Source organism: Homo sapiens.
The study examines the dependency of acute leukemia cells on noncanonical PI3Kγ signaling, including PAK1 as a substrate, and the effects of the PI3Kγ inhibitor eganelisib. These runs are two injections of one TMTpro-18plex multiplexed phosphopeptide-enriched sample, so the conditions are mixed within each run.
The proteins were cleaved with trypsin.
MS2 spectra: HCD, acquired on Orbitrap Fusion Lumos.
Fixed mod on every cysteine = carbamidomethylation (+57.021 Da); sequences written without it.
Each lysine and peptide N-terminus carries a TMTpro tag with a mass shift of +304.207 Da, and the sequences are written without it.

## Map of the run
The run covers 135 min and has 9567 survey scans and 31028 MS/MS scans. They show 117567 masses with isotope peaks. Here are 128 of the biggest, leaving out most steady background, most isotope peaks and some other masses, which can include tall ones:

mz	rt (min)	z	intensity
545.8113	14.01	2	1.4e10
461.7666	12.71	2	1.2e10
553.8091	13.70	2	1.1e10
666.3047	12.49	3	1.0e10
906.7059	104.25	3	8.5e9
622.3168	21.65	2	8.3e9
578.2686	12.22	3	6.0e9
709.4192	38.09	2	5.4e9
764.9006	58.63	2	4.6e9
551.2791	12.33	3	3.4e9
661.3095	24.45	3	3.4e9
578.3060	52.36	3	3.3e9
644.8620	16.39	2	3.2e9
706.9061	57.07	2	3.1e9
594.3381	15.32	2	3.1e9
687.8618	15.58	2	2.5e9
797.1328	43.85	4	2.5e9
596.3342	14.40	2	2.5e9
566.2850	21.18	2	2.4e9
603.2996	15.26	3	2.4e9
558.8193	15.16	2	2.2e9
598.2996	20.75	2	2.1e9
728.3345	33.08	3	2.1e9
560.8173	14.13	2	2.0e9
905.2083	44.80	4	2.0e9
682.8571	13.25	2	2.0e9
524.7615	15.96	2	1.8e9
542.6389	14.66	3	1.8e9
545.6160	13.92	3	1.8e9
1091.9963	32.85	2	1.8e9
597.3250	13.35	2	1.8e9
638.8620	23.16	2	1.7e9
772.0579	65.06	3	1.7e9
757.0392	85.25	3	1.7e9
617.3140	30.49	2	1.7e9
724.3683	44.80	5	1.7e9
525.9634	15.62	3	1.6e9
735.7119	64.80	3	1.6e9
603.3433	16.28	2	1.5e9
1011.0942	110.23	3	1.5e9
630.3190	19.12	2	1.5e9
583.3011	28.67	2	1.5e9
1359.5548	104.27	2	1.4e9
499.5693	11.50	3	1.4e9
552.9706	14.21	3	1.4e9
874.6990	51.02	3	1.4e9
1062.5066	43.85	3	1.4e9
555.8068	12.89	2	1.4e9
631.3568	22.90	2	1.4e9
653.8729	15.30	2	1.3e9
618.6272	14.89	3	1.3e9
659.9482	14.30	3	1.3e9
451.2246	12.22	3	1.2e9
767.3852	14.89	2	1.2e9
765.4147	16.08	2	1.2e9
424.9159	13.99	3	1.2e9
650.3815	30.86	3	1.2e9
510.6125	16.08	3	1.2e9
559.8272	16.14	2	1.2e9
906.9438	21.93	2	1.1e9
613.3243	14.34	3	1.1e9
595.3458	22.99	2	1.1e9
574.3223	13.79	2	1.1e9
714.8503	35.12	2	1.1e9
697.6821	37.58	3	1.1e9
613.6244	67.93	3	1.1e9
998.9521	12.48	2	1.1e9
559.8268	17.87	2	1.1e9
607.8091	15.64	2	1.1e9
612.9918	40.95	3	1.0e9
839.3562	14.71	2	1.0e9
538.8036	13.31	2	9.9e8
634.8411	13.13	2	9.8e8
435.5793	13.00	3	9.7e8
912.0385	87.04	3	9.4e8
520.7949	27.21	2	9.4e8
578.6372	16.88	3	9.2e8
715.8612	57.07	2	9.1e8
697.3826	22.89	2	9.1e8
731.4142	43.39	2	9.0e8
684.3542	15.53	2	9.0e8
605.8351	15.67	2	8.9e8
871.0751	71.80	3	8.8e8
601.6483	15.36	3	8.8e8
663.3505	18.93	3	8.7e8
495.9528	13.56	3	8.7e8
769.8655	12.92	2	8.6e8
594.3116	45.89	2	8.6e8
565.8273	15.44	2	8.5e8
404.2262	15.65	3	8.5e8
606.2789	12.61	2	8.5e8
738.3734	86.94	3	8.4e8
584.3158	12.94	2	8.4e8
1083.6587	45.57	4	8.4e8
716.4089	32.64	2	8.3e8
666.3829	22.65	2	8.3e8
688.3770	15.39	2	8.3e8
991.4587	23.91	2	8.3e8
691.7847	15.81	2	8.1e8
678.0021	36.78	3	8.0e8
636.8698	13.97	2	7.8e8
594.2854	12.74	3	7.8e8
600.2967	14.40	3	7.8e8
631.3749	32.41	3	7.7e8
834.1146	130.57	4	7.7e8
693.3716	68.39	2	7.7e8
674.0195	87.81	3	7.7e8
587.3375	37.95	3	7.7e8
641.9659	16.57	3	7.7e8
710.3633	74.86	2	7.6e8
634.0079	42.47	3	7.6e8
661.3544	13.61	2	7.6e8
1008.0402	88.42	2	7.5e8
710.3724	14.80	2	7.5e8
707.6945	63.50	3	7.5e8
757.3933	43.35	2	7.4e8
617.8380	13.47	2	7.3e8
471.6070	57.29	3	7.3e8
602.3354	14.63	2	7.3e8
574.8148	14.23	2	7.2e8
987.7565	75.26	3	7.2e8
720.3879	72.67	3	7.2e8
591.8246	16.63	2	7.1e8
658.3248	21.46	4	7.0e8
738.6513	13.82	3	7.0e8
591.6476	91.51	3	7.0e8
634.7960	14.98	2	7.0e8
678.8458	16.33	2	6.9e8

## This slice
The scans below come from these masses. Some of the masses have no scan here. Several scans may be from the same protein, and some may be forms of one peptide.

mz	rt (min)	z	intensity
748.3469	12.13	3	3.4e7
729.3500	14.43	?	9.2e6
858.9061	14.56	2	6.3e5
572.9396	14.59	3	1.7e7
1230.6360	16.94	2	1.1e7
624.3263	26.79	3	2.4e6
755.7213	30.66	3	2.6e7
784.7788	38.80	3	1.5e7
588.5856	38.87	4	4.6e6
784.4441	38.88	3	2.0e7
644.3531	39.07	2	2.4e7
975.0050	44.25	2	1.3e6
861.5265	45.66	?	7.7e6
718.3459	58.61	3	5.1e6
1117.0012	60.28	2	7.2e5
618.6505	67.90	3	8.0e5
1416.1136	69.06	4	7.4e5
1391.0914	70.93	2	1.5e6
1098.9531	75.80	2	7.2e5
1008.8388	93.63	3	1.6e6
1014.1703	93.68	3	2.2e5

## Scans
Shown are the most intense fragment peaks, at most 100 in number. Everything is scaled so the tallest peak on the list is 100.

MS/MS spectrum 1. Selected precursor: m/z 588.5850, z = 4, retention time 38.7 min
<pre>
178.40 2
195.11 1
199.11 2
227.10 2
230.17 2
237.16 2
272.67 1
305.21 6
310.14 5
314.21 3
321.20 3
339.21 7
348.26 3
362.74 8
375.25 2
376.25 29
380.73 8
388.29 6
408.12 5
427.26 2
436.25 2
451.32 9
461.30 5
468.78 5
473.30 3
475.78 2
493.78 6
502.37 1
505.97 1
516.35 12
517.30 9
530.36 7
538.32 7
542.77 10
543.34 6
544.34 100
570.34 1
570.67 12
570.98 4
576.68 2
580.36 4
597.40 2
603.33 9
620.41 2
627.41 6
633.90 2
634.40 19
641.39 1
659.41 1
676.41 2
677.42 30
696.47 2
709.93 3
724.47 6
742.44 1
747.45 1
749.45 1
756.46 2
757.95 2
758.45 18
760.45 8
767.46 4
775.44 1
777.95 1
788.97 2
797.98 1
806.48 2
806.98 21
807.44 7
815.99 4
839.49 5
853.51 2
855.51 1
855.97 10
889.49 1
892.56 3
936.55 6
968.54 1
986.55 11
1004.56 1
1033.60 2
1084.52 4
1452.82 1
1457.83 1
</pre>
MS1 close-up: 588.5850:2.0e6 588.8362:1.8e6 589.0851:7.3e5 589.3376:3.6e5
Sequence: APAPPPKPET[+79.9663]PEK
Estimated confidence: secure, 99%
Protein: Proline-rich protein 12 (PRR12, Q9ULL5)
Annotated peaks: 195.11 -> internal-PP, 199.11 -> internal-PE-CO, 227.10 -> internal-PE, 305.21 -> intact tag, 339.21 -> y3^2+, 348.26 -> a1, 376.25 -> b1, 380.73 -> y4-H3PO4^2+, 408.12 -> internal-PET[+79.9663], 451.32 -> y1, 473.30 -> b2, 493.78 -> y6-H3PO4^2+, 502.37 -> internal-PK-CO, 516.35 -> a3, 530.36 -> internal-PK, 542.77 -> y6^2+, 544.34 -> b3, 570.98 -> y9^3+, 580.36 -> y2, 603.33 -> y10^3+, 627.41 -> internal-PPK, 634.40 -> b7^2+, 641.39 -> b4, 659.41 -> y3-H2O, 677.42 -> y3, 709.93 -> y7-H3PO4^2+, 724.47 -> internal-PPPK, 747.45 -> b9^2+, 756.46 -> internal-PKPE, 758.45 -> y8-H3PO4^2+, 760.45 -> y4-H3PO4, 788.97 -> b10-H3PO4^2+, 806.98 -> y9-H3PO4^2+, 807.44 -> y8^2+, 853.51 -> internal-PPKPE, 855.51 -> y10-H3PO4^2+, 855.97 -> y9^2+, 889.49 -> y5-H3PO4, 892.56 -> internal-PAPPPK, 986.55 -> y6-H3PO4, 1084.52 -> y6

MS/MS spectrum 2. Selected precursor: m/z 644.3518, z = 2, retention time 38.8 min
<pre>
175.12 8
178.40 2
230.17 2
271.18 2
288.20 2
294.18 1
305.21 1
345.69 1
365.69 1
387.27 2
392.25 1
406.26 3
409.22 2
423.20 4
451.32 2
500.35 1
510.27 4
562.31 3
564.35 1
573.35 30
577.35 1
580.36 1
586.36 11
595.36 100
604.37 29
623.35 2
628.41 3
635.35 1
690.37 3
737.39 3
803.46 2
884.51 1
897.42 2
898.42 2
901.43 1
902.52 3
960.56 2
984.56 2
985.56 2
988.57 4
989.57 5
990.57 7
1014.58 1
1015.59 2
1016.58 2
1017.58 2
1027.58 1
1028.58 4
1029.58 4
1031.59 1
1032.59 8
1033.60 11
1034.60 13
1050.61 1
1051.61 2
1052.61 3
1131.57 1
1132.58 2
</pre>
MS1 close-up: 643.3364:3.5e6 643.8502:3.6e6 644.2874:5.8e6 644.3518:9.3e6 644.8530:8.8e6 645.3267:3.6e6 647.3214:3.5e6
Sequence: STS[+79.9663]QLVLR
Estimated confidence: favoured, 70%
Close rivals: ST[+79.9663]SQLVLR [outside chance, 25%]
Protein: Phosphoinositide 3-kinase regulatory subunit 5 (PIK3R5, Q8WYR1)
Annotated peaks, assuming the first: 175.12 -> y1, 271.18 -> y2-NH3, 288.20 -> y2, 305.21 -> intact tag, 387.27 -> y3, 392.25 -> b1, 500.35 -> y4, 562.31 -> b3-H3PO4, 595.36 -> parent-H3PO4^2+, 628.41 -> y5, 635.35 -> parent-H2O^2+, 690.37 -> b4-H3PO4, 803.46 -> b5-H3PO4, 901.43 -> b5, 902.52 -> b6-H3PO4

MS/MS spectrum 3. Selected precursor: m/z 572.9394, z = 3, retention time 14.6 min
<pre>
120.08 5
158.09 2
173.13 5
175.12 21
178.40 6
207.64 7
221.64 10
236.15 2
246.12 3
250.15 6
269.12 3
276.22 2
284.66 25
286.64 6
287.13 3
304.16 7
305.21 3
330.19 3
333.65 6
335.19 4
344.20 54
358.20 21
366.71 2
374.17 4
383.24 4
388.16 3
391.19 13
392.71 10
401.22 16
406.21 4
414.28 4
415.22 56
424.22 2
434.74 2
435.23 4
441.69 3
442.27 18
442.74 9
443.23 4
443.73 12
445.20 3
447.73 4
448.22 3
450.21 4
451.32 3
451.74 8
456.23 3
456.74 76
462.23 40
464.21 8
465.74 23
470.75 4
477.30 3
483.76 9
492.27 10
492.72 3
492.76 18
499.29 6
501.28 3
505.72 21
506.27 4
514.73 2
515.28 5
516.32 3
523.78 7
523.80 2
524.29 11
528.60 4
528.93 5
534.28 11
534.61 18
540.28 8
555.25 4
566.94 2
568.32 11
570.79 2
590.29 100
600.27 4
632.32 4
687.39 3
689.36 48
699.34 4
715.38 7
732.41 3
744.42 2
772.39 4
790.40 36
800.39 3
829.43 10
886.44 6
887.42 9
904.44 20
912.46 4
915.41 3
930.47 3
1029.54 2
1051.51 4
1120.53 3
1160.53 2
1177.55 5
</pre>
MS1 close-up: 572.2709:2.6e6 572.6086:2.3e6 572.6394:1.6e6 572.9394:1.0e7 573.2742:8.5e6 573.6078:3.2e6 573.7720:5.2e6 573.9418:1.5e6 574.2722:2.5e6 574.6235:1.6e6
Sequence: HGS[+79.9663]FNTVQASER
Estimated confidence: secure, 99%
Protein: Transcription factor E2F7 (E2F7, Q96AV8)
Annotated peaks: 120.08 -> imm F, 158.09 -> y1-NH3, 175.12 -> y1, 221.64 -> b1^2+, 250.15 -> b2^2+, 284.66 -> b3-H3PO4^2+, 286.64 -> y5-H2O^2+, 287.13 -> y2-NH3, 304.16 -> y2, 305.21 -> intact tag, 333.65 -> b3^2+, 358.20 -> b4-H3PO4^2+, 374.17 -> y3-NH3, 391.19 -> y3, 414.28 -> a1, 415.22 -> b5-H3PO4^2+, 442.27 -> b1, 445.20 -> y4-NH3, 462.23 -> y4, 464.21 -> b5^2+, 465.74 -> b6-H3PO4^2+, 499.29 -> b2, 505.72 -> b6-H2O^2+, 514.73 -> b6^2+, 515.28 -> b7-H3PO4^2+, 540.28 -> parent-H3PO4^3+, 555.25 -> b7-H2O^2+, 568.32 -> b3-H3PO4, 590.29 -> y5, 689.36 -> y6, 715.38 -> b4-H3PO4, 772.39 -> y7-H2O, 790.40 -> y7, 829.43 -> b5-H3PO4, 886.44 -> y8-H2O, 887.42 -> y8-NH3, 904.44 -> y8, 930.47 -> b6-H3PO4, 1029.54 -> b7-H3PO4, 1051.51 -> y9, 1120.53 -> y10-H3PO4, 1177.55 -> y11-H3PO4

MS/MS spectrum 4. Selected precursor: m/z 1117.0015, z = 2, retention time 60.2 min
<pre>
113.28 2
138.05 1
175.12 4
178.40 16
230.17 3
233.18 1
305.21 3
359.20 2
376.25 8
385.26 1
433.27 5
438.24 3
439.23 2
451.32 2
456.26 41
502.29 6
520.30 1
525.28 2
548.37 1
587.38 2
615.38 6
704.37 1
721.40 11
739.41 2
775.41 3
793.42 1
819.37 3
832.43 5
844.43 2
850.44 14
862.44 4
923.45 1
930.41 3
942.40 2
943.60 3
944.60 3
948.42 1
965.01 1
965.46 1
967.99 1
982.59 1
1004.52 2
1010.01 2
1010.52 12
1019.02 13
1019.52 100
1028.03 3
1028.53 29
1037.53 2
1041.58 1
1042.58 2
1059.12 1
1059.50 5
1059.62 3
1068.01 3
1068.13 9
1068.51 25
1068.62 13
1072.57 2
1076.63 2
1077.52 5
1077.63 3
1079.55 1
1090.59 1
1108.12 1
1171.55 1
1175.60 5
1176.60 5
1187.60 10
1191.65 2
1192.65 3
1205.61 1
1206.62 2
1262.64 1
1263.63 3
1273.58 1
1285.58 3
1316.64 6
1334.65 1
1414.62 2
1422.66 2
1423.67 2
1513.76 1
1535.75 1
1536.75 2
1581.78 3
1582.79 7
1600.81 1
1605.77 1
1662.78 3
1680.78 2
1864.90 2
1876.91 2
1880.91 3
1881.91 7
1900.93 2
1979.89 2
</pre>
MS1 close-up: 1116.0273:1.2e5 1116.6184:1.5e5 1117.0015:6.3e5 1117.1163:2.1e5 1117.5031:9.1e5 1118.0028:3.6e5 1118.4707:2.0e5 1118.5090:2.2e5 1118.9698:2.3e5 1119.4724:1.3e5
Sequence: AGS[+79.9663]LCSPLDEPVS[+79.9663]PPSR
Estimated confidence: secure, 98%
Protein: Phosphoinositide 3-kinase regulatory subunit 5 (PIK3R5, Q8WYR1)
Annotated peaks: 175.12 -> y1, 305.21 -> intact tag, 359.20 -> y3, 376.25 -> b1, 433.27 -> b2, 438.24 -> y4-H2O, 439.23 -> y4-NH3, 456.26 -> y4, 502.29 -> b3-H3PO4, 525.28 -> y5-H3PO4, 615.38 -> b4-H3PO4, 721.40 -> y7-H3PO4, 775.41 -> b5-H3PO4, 819.37 -> y7, 850.44 -> y8-H3PO4, 862.44 -> b6-H3PO4, 930.41 -> y8-H2O, 942.40 -> b6-H2O, 948.42 -> y8, 965.46 -> y9-H3PO4, 1068.01 -> parent-H3PO4^2+, 1072.57 -> b8-H3PO4, 1175.60 -> y11-H3PO4, 1176.60 -> y11-H3PO4 iso1, 1187.60 -> b9-H3PO4, 1262.64 -> y12-H3PO4, 1273.58 -> y11, 1285.58 -> b9, 1316.64 -> b10-H3PO4, 1414.62 -> b10, 1422.66 -> y13-H3PO4, 1423.67 -> y13-H3PO4 iso1, 1535.75 -> y14-H3PO4, 1536.75 -> y14-H3PO4 iso1

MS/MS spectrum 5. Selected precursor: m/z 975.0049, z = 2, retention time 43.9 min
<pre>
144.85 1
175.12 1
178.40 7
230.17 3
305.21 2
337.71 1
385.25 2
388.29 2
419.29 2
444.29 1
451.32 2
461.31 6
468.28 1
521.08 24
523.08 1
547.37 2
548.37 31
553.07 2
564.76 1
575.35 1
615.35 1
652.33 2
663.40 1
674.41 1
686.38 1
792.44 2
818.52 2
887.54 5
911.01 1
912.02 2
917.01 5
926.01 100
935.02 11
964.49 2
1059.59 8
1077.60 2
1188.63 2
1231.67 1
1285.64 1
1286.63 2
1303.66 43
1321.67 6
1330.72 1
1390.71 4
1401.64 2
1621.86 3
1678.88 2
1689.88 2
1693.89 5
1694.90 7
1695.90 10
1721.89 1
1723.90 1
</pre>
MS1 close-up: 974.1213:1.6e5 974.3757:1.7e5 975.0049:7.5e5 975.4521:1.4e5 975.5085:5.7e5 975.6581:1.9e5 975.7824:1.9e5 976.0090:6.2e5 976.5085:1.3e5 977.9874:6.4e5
Sequence: RPFLS[+79.9663]GDEDPK
Estimated confidence: secure, 99%
Protein: Phosphoinositide 3-kinase regulatory subunit 5 (PIK3R5, Q8WYR1)
Annotated peaks: 305.21 -> intact tag, 451.32 -> y1, 461.31 -> b1, 548.37 -> y2, 652.33 -> b9-H3PO4^2+, 663.40 -> y3, 792.44 -> y4, 818.52 -> b4, 887.54 -> b5-H3PO4, 926.01 -> parent-H3PO4^2+, 964.49 -> y6, 1059.59 -> b7-H3PO4, 1188.63 -> b8-H3PO4, 1303.66 -> b9-H3PO4, 1390.71 -> y10-H3PO4, 1401.64 -> b9

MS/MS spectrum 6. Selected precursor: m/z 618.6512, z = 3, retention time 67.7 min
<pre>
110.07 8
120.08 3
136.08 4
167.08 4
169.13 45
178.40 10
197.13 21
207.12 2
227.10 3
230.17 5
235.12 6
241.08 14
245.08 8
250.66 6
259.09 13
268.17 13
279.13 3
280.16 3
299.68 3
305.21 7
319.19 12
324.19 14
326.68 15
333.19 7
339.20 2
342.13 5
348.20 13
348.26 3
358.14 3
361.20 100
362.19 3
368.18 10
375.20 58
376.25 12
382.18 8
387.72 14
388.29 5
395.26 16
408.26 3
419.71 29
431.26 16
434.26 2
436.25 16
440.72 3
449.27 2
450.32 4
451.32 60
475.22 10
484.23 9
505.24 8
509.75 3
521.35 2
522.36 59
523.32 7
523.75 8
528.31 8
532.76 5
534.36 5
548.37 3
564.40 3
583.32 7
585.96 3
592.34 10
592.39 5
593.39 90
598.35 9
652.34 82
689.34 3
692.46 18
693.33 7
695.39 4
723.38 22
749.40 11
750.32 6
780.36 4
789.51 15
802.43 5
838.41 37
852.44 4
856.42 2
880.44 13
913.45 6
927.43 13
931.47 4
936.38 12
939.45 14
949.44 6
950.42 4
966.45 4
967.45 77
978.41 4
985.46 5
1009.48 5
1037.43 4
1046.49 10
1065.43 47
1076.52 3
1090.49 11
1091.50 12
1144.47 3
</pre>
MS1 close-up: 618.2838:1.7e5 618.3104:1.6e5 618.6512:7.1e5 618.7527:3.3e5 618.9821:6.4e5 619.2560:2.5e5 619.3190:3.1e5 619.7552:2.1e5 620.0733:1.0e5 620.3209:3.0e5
Sequence: AFS[+79.9663]MDEPVAAK
Estimated confidence: secure, 99%
Protein: G-protein coupled receptor family C group 5 member C (GPRC5C, Q9NQ84)
Annotated peaks: 120.08 -> imm F, 268.17 -> internal-PVA, 305.21 -> intact tag, 339.20 -> internal-PVAA, 342.13 -> internal-DEP, 348.26 -> a1, 376.25 -> b1, 395.26 -> y5^2+, 451.32 -> y1, 522.36 -> y2, 523.32 -> b2, 592.34 -> b3-H3PO4, 593.39 -> y3, 692.46 -> y4, 723.38 -> b4-H3PO4, 789.51 -> y5, 838.41 -> b5-H3PO4, 936.38 -> b5, 967.45 -> b6-H3PO4, 1037.43 -> a6, 1065.43 -> b6, 1144.47 -> b7-H2O

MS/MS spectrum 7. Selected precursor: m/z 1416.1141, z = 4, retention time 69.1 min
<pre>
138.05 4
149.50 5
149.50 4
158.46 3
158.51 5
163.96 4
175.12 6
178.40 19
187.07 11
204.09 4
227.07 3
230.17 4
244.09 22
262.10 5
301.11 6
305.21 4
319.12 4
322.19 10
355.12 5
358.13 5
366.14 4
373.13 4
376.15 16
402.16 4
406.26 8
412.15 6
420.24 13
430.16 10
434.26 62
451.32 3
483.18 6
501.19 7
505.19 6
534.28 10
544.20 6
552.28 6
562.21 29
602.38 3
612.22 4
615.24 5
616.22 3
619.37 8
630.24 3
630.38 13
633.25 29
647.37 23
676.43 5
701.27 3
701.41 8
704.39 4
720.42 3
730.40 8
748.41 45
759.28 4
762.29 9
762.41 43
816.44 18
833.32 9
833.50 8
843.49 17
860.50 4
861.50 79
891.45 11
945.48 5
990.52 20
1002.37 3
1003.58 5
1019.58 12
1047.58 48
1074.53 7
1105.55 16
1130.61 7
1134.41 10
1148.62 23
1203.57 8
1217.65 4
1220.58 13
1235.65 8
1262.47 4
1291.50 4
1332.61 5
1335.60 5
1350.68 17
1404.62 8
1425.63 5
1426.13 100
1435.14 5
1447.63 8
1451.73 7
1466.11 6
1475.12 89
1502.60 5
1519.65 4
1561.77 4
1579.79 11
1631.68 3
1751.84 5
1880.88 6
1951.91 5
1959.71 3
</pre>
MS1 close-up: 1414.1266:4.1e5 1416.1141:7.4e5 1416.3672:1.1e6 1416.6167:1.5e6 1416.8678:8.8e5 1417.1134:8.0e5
Sequence: none found

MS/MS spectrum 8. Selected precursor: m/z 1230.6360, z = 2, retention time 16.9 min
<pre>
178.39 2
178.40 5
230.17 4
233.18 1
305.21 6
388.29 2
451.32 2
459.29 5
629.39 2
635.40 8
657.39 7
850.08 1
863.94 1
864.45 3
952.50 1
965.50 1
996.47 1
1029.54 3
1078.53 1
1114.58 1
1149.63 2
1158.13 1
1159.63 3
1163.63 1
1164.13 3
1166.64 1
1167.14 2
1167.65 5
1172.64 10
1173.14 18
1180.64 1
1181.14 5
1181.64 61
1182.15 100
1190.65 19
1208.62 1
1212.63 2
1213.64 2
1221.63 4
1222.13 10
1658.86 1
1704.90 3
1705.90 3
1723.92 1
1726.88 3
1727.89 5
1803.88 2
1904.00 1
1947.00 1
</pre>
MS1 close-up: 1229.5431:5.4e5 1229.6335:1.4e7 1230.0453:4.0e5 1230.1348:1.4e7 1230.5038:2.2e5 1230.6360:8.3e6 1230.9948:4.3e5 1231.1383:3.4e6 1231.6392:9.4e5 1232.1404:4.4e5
Sequence: PGPTPS[+79.9663]GTNVGSSGRSPSK at M+2
Estimated confidence: uncertain, 55%
Close rivals: PGPTPSGT[+79.9663]NVGSSGRSPSK at M+2 [outside chance, 15%]; something else [outside chance, 30%]
Protein: Protein transport protein Sec61 subunit beta (SEC61B, P60468), if the peptide is right
Annotated peaks, assuming the first: 305.21 -> intact tag, 451.32 -> y1, 459.29 -> b2, 629.39 -> a4, 635.40 -> y3, 657.39 -> b4, 1166.64 -> y9, 1167.65 -> y9 iso1, 1180.64 -> parent-H3PO4^2+, 1181.14 -> parent-H3PO4^2+ iso1, 1181.64 -> parent-H3PO4^2+ iso2, 1182.15 -> parent-H3PO4^2+ iso3

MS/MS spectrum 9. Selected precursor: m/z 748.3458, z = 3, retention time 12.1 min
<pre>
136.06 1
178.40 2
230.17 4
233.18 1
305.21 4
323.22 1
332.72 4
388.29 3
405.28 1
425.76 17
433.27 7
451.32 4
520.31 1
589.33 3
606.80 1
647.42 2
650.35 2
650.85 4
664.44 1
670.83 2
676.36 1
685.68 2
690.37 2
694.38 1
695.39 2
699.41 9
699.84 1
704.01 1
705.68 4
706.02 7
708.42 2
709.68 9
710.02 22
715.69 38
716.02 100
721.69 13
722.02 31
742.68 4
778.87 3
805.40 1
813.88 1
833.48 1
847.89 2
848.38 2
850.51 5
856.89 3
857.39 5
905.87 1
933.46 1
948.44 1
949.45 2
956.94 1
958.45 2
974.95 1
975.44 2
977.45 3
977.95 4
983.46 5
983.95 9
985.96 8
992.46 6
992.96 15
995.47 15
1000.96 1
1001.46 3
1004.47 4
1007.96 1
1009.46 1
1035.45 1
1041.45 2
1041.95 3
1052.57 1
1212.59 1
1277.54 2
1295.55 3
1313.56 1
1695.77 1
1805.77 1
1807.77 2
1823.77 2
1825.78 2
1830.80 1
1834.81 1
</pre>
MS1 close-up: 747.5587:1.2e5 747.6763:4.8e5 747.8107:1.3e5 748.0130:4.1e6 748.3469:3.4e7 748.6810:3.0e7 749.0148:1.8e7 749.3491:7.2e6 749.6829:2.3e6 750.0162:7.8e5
Sequence: QSS[+79.9663]SEQCSDGEGRK
Estimated confidence: probable, 95%
Protein: Isoform 2 of TBC1 domain family member 4 (TBC1D4, O60343-2)
Annotated peaks: 305.21 -> intact tag, 332.72 -> y3^2+, 405.28 -> a1, 425.76 -> y5^2+, 433.27 -> b1, 451.32 -> y1, 520.31 -> b2, 589.33 -> b3-H3PO4, 606.80 -> y8^2+, 647.42 -> y3-NH3, 664.44 -> y3, 670.83 -> y9^2+, 676.36 -> b4-H3PO4, 715.69 -> parent-H3PO4^3+, 742.68 -> parent-NH3^3+, 778.87 -> y11^2+, 805.40 -> b5-H3PO4, 833.48 -> y5-NH3, 850.51 -> y5, 933.46 -> b6-H3PO4, 1052.57 -> y7, 1212.59 -> y8, 1295.55 -> b9-H3PO4

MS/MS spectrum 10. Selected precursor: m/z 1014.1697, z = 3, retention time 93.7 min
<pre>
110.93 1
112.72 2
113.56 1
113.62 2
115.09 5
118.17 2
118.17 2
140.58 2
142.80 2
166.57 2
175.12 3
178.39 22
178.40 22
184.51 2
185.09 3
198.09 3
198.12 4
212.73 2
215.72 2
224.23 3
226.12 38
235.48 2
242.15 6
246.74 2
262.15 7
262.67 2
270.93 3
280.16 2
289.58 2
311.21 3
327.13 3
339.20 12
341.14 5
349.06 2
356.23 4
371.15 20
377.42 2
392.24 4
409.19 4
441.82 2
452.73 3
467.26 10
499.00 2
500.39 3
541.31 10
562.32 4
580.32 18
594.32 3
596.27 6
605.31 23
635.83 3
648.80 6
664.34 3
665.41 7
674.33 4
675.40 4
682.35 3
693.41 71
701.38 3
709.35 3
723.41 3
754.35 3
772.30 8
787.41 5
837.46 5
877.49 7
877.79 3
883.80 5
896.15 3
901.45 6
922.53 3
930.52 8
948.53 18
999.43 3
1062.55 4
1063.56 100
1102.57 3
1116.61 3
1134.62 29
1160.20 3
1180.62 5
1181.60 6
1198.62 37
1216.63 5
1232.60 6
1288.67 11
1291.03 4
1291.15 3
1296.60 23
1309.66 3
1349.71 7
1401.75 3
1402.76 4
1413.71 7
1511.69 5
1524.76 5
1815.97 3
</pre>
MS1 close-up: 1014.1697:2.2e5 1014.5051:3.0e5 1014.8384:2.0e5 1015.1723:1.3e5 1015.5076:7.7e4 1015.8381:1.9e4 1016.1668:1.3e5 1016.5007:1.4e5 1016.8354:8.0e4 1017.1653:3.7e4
Sequence: SSTLPSADPQLQSQPSLNLS[+79.9663]PVM[+15.9949]SR
Estimated confidence: secure, 99%
Protein: Transcription factor E2F7 (E2F7, Q96AV8)
Annotated peaks: 175.12 -> y1, 185.09 -> internal-PS, 198.12 -> internal-PQ-CO, 226.12 -> internal-PQ, 242.15 -> internal-QL, 262.15 -> y2, 339.20 -> internal-PQL, 341.14 -> internal-DPQ, 371.15 -> internal-PSAD, 392.24 -> b1, 409.19 -> y3, 467.26 -> internal-PQLQ, 541.31 -> y5-CH4SO, 562.32 -> b3-H2O, 580.32 -> b3, 596.27 -> internal-PSADPQ, 605.31 -> y5, 648.80 -> y11^2+, 665.41 -> a4, 674.33 -> y6-H3PO4, 675.40 -> b4-H2O, 682.35 -> internal-PQLQSQ, 693.41 -> b4, 772.30 -> y6, 787.41 -> y7-H3PO4, 877.49 -> b6, 901.45 -> y8-H3PO4, 930.52 -> b7-H2O, 948.53 -> b7, 999.43 -> y8, 1063.56 -> b8, 1198.62 -> y11-H3PO4, 1232.60 -> y11-CH4SO, 1288.67 -> b10, 1296.60 -> y11, 1401.75 -> b11, 1402.76 -> b11 iso1, 1413.71 -> y13-H3PO4, 1511.69 -> y13

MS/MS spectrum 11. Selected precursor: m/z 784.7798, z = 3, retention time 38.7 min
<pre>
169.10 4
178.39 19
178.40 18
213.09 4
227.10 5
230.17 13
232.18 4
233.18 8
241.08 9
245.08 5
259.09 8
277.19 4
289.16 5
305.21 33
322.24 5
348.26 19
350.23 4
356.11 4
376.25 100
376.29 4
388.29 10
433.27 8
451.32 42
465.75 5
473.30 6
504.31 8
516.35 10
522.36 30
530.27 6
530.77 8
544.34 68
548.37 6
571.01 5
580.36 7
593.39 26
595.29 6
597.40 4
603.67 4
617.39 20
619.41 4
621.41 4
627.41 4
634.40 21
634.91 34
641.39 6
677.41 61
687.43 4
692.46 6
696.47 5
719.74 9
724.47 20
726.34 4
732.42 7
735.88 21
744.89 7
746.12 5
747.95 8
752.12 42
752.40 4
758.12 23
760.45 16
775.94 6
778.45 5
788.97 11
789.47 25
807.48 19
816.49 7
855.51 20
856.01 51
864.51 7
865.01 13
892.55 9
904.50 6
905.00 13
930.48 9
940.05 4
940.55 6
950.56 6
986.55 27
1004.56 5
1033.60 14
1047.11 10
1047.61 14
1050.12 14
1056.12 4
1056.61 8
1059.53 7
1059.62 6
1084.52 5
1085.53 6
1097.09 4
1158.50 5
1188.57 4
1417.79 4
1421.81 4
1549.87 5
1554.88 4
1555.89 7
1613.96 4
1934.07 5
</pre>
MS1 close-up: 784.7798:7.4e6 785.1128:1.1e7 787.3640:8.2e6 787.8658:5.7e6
Sequence: APAPPPKPET[+79.9663]PEK at M+1
Estimated confidence: secure, 99%
Protein: Proline-rich protein 12 (PRR12, Q9ULL5)
Annotated peaks: 305.21 -> intact tag, 348.26 -> a1, 376.25 -> b1, 451.32 -> y1, 473.30 -> b2, 516.35 -> a3, 544.34 -> b3, 580.36 -> y2, 627.41 -> internal-PPK, 634.40 -> b7^2+, 634.91 -> b7^2+ iso1, 641.39 -> b4, 677.41 -> y3, 724.47 -> internal-PPPK, 760.45 -> y4-H3PO4, 788.97 -> b10-H3PO4^2+, 789.47 -> b10-H3PO4^2+ iso1, 855.51 -> y10-H3PO4^2+, 856.01 -> y10-H3PO4^2+ iso1, 892.55 -> internal-PAPPPK, 904.50 -> y10^2+, 905.00 -> y10^2+ iso1, 950.56 -> internal-PPPKPE, 986.55 -> y6-H3PO4, 1084.52 -> y6, 1085.53 -> y6 iso1

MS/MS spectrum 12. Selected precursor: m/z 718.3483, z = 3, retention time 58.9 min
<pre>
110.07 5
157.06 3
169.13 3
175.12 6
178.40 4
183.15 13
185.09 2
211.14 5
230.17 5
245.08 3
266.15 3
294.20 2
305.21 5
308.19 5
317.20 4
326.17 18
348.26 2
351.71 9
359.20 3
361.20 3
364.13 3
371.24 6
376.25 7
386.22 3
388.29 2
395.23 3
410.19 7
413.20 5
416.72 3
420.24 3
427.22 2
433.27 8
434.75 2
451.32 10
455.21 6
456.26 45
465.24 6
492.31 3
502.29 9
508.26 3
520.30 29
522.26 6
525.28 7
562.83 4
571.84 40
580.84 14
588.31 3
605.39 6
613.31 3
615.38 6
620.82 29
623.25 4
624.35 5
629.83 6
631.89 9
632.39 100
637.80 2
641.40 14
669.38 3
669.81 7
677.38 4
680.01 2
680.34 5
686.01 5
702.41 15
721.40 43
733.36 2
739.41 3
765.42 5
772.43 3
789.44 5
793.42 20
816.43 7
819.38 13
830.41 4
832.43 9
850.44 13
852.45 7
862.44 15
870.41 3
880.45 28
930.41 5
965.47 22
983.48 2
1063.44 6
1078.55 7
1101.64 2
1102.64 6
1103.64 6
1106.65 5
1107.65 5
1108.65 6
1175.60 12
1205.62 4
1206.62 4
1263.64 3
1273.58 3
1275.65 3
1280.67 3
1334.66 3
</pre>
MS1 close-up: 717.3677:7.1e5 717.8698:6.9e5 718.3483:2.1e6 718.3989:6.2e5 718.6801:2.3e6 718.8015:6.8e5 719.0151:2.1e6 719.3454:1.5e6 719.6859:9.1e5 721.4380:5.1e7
Compared with scan 4, the neutral mass is about 79.97 Da lighter. The peaks in common include that scan's b1, b2, y1, y3, y4, y7 and y11. Shifted by that mass: scan 4's b9 to 1205.62, b10 to 1334.66.
Sequence: AGSLCSPLDEPVS[+79.9663]PPSR
Estimated confidence: secure, 99%
Protein: Phosphoinositide 3-kinase regulatory subunit 5 (PIK3R5, Q8WYR1)
Annotated peaks: 175.12 -> y1, 305.21 -> intact tag, 326.17 -> internal-PLD, 348.26 -> a1, 359.20 -> y3, 361.20 -> y7-H3PO4^2+, 364.13 -> internal-PVS[+79.9663], 376.25 -> b1, 410.19 -> y7^2+, 413.20 -> internal-SPLD, 433.27 -> b2, 455.21 -> internal-PLDE, 456.26 -> y4, 492.31 -> a3, 502.29 -> b3-H2O, 520.30 -> b3, 525.28 -> y5-H3PO4, 588.31 -> y11-H3PO4^2+, 615.38 -> b4-H2O, 623.25 -> y5, 624.35 -> y6-H3PO4, 721.40 -> y7-H3PO4, 765.42 -> a5, 793.42 -> b5, 819.38 -> y7, 850.44 -> y8-H3PO4, 852.45 -> a6, 862.44 -> b6-H2O, 880.45 -> b6, 930.41 -> y8-H2O, 965.47 -> y9-H3PO4, 1063.44 -> y9, 1078.55 -> y10-H3PO4, 1175.60 -> y11-H3PO4, 1205.62 -> b9, 1206.62 -> b9 iso1, 1273.58 -> y11, 1334.66 -> b10

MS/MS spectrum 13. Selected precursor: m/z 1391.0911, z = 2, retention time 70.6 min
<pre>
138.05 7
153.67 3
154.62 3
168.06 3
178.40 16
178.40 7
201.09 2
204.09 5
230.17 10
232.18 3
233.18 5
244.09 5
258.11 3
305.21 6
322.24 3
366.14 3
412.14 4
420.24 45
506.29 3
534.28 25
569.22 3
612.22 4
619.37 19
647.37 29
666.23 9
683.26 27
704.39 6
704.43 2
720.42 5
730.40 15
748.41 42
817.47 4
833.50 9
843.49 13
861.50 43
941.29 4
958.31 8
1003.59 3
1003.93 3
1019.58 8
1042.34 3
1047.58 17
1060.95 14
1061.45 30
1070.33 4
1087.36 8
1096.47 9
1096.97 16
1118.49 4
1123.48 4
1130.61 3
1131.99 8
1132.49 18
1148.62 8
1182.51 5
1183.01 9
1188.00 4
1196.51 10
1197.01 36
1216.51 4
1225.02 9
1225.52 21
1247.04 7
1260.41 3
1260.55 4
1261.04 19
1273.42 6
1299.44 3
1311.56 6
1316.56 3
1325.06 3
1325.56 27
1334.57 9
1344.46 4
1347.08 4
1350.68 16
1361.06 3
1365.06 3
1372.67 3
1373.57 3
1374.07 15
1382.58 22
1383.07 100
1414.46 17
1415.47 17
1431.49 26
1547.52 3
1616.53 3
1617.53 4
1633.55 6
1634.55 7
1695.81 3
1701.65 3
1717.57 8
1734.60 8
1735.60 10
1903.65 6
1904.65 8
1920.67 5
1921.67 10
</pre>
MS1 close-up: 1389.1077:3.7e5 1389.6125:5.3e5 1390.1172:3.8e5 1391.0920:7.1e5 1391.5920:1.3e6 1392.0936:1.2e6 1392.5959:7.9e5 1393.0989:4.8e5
Sequence: DNLTLWTSDSAGEECDAAEGAEN + a sodium ion in place of a proton (+21.982 Da) (site open)
Estimated confidence: probable, 90%
Protein: 14-3-3 protein theta (YWHAQ, P27348)
Annotated peaks: 201.09 -> internal-AE, 258.11 -> internal-AGE, 305.21 -> intact tag, 412.14 -> y4, 420.24 -> b1, 506.29 -> a2, 534.28 -> b2, 612.22 -> y6, 619.37 -> a3, 647.37 -> b3, 666.23 -> y7-NH3, 683.26 -> y7, 720.42 -> a4, 730.40 -> b4-H2O, 748.41 -> b4, 833.50 -> a5, 843.49 -> b5-H2O, 861.50 -> b5, 941.29 -> y9-NH3, 958.31 -> y9, 1019.58 -> a6, 1047.58 -> b6, 1070.33 -> y10-NH3, 1087.36 -> y10, 1130.61 -> b7-H2O, 1148.62 -> b7, 1273.42 -> y12, 1344.46 -> y13, 1350.68 -> b9, 1382.58 -> parent-NH3^2+, 1414.46 -> y14-NH3, 1415.47 -> y14-NH3 iso1, 1431.49 -> y14, 1616.53 -> y16-NH3, 1617.53 -> y16-NH3 iso1, 1633.55 -> y16, 1634.55 -> y16 iso1, 1717.57 -> y17-NH3, 1734.60 -> y17, 1735.60 -> y17 iso1, 1903.65 -> y18-NH3, 1904.65 -> y18-NH3 iso1, 1920.67 -> y18, 1921.67 -> y18 iso1

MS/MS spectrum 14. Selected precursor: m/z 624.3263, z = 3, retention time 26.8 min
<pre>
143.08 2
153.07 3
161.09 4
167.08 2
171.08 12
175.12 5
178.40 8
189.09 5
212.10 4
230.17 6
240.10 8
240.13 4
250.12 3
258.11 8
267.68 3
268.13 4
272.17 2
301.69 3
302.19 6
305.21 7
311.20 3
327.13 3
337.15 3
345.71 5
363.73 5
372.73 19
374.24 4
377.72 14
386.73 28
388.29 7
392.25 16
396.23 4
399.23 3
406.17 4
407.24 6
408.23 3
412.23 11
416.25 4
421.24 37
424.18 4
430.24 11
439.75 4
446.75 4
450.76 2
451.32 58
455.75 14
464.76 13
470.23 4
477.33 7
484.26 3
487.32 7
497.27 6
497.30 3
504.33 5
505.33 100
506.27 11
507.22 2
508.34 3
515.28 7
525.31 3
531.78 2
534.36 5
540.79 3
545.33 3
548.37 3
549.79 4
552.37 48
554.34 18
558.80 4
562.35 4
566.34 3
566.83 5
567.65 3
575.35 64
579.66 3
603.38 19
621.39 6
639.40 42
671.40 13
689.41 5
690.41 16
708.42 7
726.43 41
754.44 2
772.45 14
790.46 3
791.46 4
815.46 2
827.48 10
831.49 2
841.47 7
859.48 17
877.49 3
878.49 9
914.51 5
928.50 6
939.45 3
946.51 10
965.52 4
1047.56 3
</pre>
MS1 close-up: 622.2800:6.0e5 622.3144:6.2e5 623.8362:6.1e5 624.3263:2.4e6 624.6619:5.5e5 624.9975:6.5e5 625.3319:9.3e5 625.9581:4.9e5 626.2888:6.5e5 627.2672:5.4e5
Sequence: SLPSTS[+79.9663]STSSTK
Estimated confidence: uncertain, 45%
Close rivals: SLPST[+79.9663]SSTSSTK [outside chance, 30%]; SLPS[+79.9663]TSSTSSTK [outside chance, 15%]
Protein: Nuclear factor 1 A-type (NFIA, Q12857)
Annotated peaks, assuming the first: 161.09 -> internal-ST-CO, 171.08 -> internal-ST-H2O, 189.09 -> internal-ST, 267.68 -> y2-H2O^2+, 305.21 -> intact tag, 311.20 -> y3-H2O^2+, 392.25 -> b1, 399.23 -> internal-LPST, 451.32 -> y1, 477.33 -> a2, 487.32 -> b2-H2O, 505.33 -> b2, 534.36 -> y2-H2O, 552.37 -> y2, 621.39 -> y3-H2O, 639.40 -> y3, 671.40 -> b4-H2O, 689.41 -> b4, 708.42 -> y4-H2O, 726.43 -> y4, 772.45 -> b5-H2O, 790.46 -> b5, 827.48 -> y5, 859.48 -> b6-H3PO4, 914.51 -> y6, 939.45 -> b6-H2O, 946.51 -> b7-H3PO4, 1047.56 -> b8-H3PO4

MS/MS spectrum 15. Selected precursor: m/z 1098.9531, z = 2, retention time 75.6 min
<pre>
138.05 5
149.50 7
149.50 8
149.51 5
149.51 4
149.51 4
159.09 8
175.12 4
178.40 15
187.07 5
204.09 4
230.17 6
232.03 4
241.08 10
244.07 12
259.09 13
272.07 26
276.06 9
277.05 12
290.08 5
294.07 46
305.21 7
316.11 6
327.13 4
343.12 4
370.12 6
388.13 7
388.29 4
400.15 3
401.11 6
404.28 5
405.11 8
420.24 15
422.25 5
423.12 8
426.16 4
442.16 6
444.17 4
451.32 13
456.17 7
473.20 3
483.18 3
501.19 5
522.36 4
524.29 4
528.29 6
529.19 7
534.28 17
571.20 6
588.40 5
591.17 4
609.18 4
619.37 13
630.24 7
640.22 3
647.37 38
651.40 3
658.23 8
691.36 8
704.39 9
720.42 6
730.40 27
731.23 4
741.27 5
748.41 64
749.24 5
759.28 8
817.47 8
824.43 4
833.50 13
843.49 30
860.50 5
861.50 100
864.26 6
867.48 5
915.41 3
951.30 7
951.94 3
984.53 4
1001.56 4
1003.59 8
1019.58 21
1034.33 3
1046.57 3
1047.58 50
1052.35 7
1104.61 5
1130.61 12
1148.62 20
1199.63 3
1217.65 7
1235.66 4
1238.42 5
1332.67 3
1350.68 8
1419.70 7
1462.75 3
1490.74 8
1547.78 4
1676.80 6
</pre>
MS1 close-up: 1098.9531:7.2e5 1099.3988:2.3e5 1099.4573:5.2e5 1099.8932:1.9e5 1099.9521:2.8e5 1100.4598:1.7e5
Compared with scan 13, the neutral mass is about 584.28 Da lighter. Shared peaks include scan 13's b1, b2, b3, b4, b5, b6, b7 and b9.
Sequence: DNLTLWTSDS[+79.9663]AGEECD
Estimated confidence: secure, 99%
Protein: 14-3-3 protein theta (YWHAQ, P27348)
Annotated peaks: 159.09 -> imm W, 187.07 -> internal-GE, 241.08 -> internal-EE-H2O, 259.09 -> internal-EE, 272.07 -> internal-EC-H2O, 276.06 -> y2-H2O, 290.08 -> internal-EC, 294.07 -> y2, 305.21 -> intact tag, 316.11 -> internal-GEE, 405.11 -> y3-H2O, 420.24 -> b1, 423.12 -> y3, 534.28 -> b2, 591.17 -> y5-H2O, 609.18 -> y5, 619.37 -> a3, 647.37 -> b3, 720.42 -> a4, 730.40 -> b4-H2O, 748.41 -> b4, 749.24 -> y7-H3PO4, 833.50 -> a5, 843.49 -> b5-H2O, 861.50 -> b5, 864.26 -> y8-H3PO4, 951.30 -> y9-H3PO4, 1019.58 -> a6, 1047.58 -> b6, 1052.35 -> y10-H3PO4, 1130.61 -> b7-H2O, 1148.62 -> b7, 1217.65 -> b8-H2O, 1235.66 -> b8, 1238.42 -> y11-H3PO4, 1332.67 -> b9-H2O, 1350.68 -> b9, 1419.70 -> b10-H3PO4, 1490.74 -> b11-H3PO4, 1547.78 -> b12-H3PO4, 1676.80 -> b13-H3PO4

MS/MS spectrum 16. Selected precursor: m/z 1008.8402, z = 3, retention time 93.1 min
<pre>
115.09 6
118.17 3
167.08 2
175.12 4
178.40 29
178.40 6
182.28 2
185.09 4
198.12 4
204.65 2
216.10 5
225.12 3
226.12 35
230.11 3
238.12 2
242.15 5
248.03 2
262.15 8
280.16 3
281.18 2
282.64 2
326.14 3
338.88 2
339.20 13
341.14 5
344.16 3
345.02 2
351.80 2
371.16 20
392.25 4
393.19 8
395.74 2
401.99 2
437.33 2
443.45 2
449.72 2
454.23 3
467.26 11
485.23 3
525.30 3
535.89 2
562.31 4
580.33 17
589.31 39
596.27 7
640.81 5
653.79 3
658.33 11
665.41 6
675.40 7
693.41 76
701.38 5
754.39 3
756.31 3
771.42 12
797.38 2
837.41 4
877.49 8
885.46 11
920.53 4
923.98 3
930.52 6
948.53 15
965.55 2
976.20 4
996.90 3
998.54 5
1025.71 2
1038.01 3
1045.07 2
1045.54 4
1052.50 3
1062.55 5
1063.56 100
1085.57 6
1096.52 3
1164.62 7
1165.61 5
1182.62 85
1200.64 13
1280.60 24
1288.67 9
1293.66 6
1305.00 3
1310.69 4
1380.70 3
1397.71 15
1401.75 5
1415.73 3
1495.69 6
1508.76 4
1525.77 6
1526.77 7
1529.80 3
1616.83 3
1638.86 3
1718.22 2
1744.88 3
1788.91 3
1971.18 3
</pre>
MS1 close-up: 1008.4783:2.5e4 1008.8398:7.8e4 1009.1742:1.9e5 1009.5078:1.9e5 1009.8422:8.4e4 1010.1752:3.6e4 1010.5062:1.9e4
Against scan 10, the neutral mass is about 15.99 Da lighter. The peaks in common include that scan's b4, b6, b7, b8, b10, b11, y1 and y2. Shifted by that mass, divided by the ion's charge: scan 10's y3 to 393.19, y5 to 589.31, y6 to 756.31, y11 to 1280.60, y11^2+ to 640.81.
Sequence: SSTLPSADPQLQSQPSLNLS[+79.9663]PVMSR
Estimated confidence: secure, 99%
Protein: Transcription factor E2F7 (E2F7, Q96AV8)
Annotated peaks: 167.08 -> internal-PS-H2O, 175.12 -> y1, 185.09 -> internal-PS, 198.12 -> internal-PQ-CO, 216.10 -> internal-QS, 226.12 -> internal-PQ, 238.12 -> y4-NH3^2+, 242.15 -> internal-QL, 262.15 -> y2, 326.14 -> internal-QSQ-H2O, 339.20 -> internal-PQL, 341.14 -> internal-DPQ, 344.16 -> internal-QSQ, 371.16 -> internal-PSAD, 392.25 -> b1, 393.19 -> y3, 454.23 -> internal-DPQL, 467.26 -> internal-PQLQ, 525.30 -> internal-PSLNL, 562.31 -> b3-H2O, 580.33 -> b3, 589.31 -> y5, 596.27 -> internal-PSADPQ, 640.81 -> y11^2+, 658.33 -> y6-H3PO4, 665.41 -> a4, 675.40 -> b4-H2O, 693.41 -> b4, 756.31 -> y6, 771.42 -> y7-H3PO4, 877.49 -> b6, 885.46 -> y8-H3PO4, 920.53 -> a7, 930.52 -> b7-H2O, 948.53 -> b7, 998.54 -> y9-H3PO4, 1045.54 -> b8-H2O, 1063.56 -> b8, 1085.57 -> y10-H3PO4, 1096.52 -> y9, 1182.62 -> y11-H3PO4, 1280.60 -> y11, 1288.67 -> b10, 1310.69 -> y12-H3PO4, 1397.71 -> y13-H3PO4, 1401.75 -> b11, 1495.69 -> y13, 1525.77 -> y14-H3PO4, 1526.77 -> y14-H3PO4 iso1, 1529.80 -> b12, 1616.83 -> b13, 1638.86 -> y15-H3PO4

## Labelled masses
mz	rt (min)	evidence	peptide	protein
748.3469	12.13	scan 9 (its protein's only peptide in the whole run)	QSS[+79.9663]SEQCSDGEGRK	TBC1D4 (rests on one peptide)
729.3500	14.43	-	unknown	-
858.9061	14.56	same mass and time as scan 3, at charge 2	HGS[+79.9663]FNTVQASER	E2F7
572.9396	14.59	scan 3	HGS[+79.9663]FNTVQASER	E2F7
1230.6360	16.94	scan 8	PGPTPS[+79.9663]GTNVGSSGRSPSK at M+2 (uncertain)	SEC61B, if the peptide is right
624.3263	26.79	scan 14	SLPSTS[+79.9663]STSSTK (site uncertain)	NFIA
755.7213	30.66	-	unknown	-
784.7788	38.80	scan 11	APAPPPKPET[+79.9663]PEK at M+1	PRR12
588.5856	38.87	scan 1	APAPPPKPET[+79.9663]PEK	PRR12
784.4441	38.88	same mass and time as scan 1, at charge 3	APAPPPKPET[+79.9663]PEK	PRR12
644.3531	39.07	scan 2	STS[+79.9663]QLVLR (site uncertain)	PIK3R5
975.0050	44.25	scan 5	RPFLS[+79.9663]GDEDPK	PIK3R5
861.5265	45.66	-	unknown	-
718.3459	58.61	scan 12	AGSLCSPLDEPVS[+79.9663]PPSR	PIK3R5
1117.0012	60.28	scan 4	AGS[+79.9663]LCSPLDEPVS[+79.9663]PPSR	PIK3R5
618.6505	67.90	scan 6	AFS[+79.9663]MDEPVAAK	GPRC5C
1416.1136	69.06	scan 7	unknown	-
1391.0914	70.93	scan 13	DNLTLWTSDSAGEECDAAEGAEN + a sodium ion in place of a proton (+21.982 Da) (site open)	YWHAQ
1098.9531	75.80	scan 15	DNLTLWTSDS[+79.9663]AGEECD	YWHAQ
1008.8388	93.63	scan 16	SSTLPSADPQLQSQPSLNLS[+79.9663]PVMSR	E2F7
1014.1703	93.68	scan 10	SSTLPSADPQLQSQPSLNLS[+79.9663]PVM[+15.9949]SR	E2F7

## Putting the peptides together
- Scans 2, 4, 5 and 12: 3 peptides of Phosphoinositide 3-kinase regulatory subunit 5 (PIK3R5, Q8WYR1). These scans cover residues 430-437, 456-472 and 503-513 of its 880 residues.
- Scans 3, 10 and 16: 2 peptides of Transcription factor E2F7 (E2F7, Q96AV8). These scans cover residues 408-419 and 806-830 of its 911 residues.
- Scans 13 and 15: 2 peptides of 14-3-3 protein theta (YWHAQ, P27348). These scans cover residues 223-245 of its 245 residues.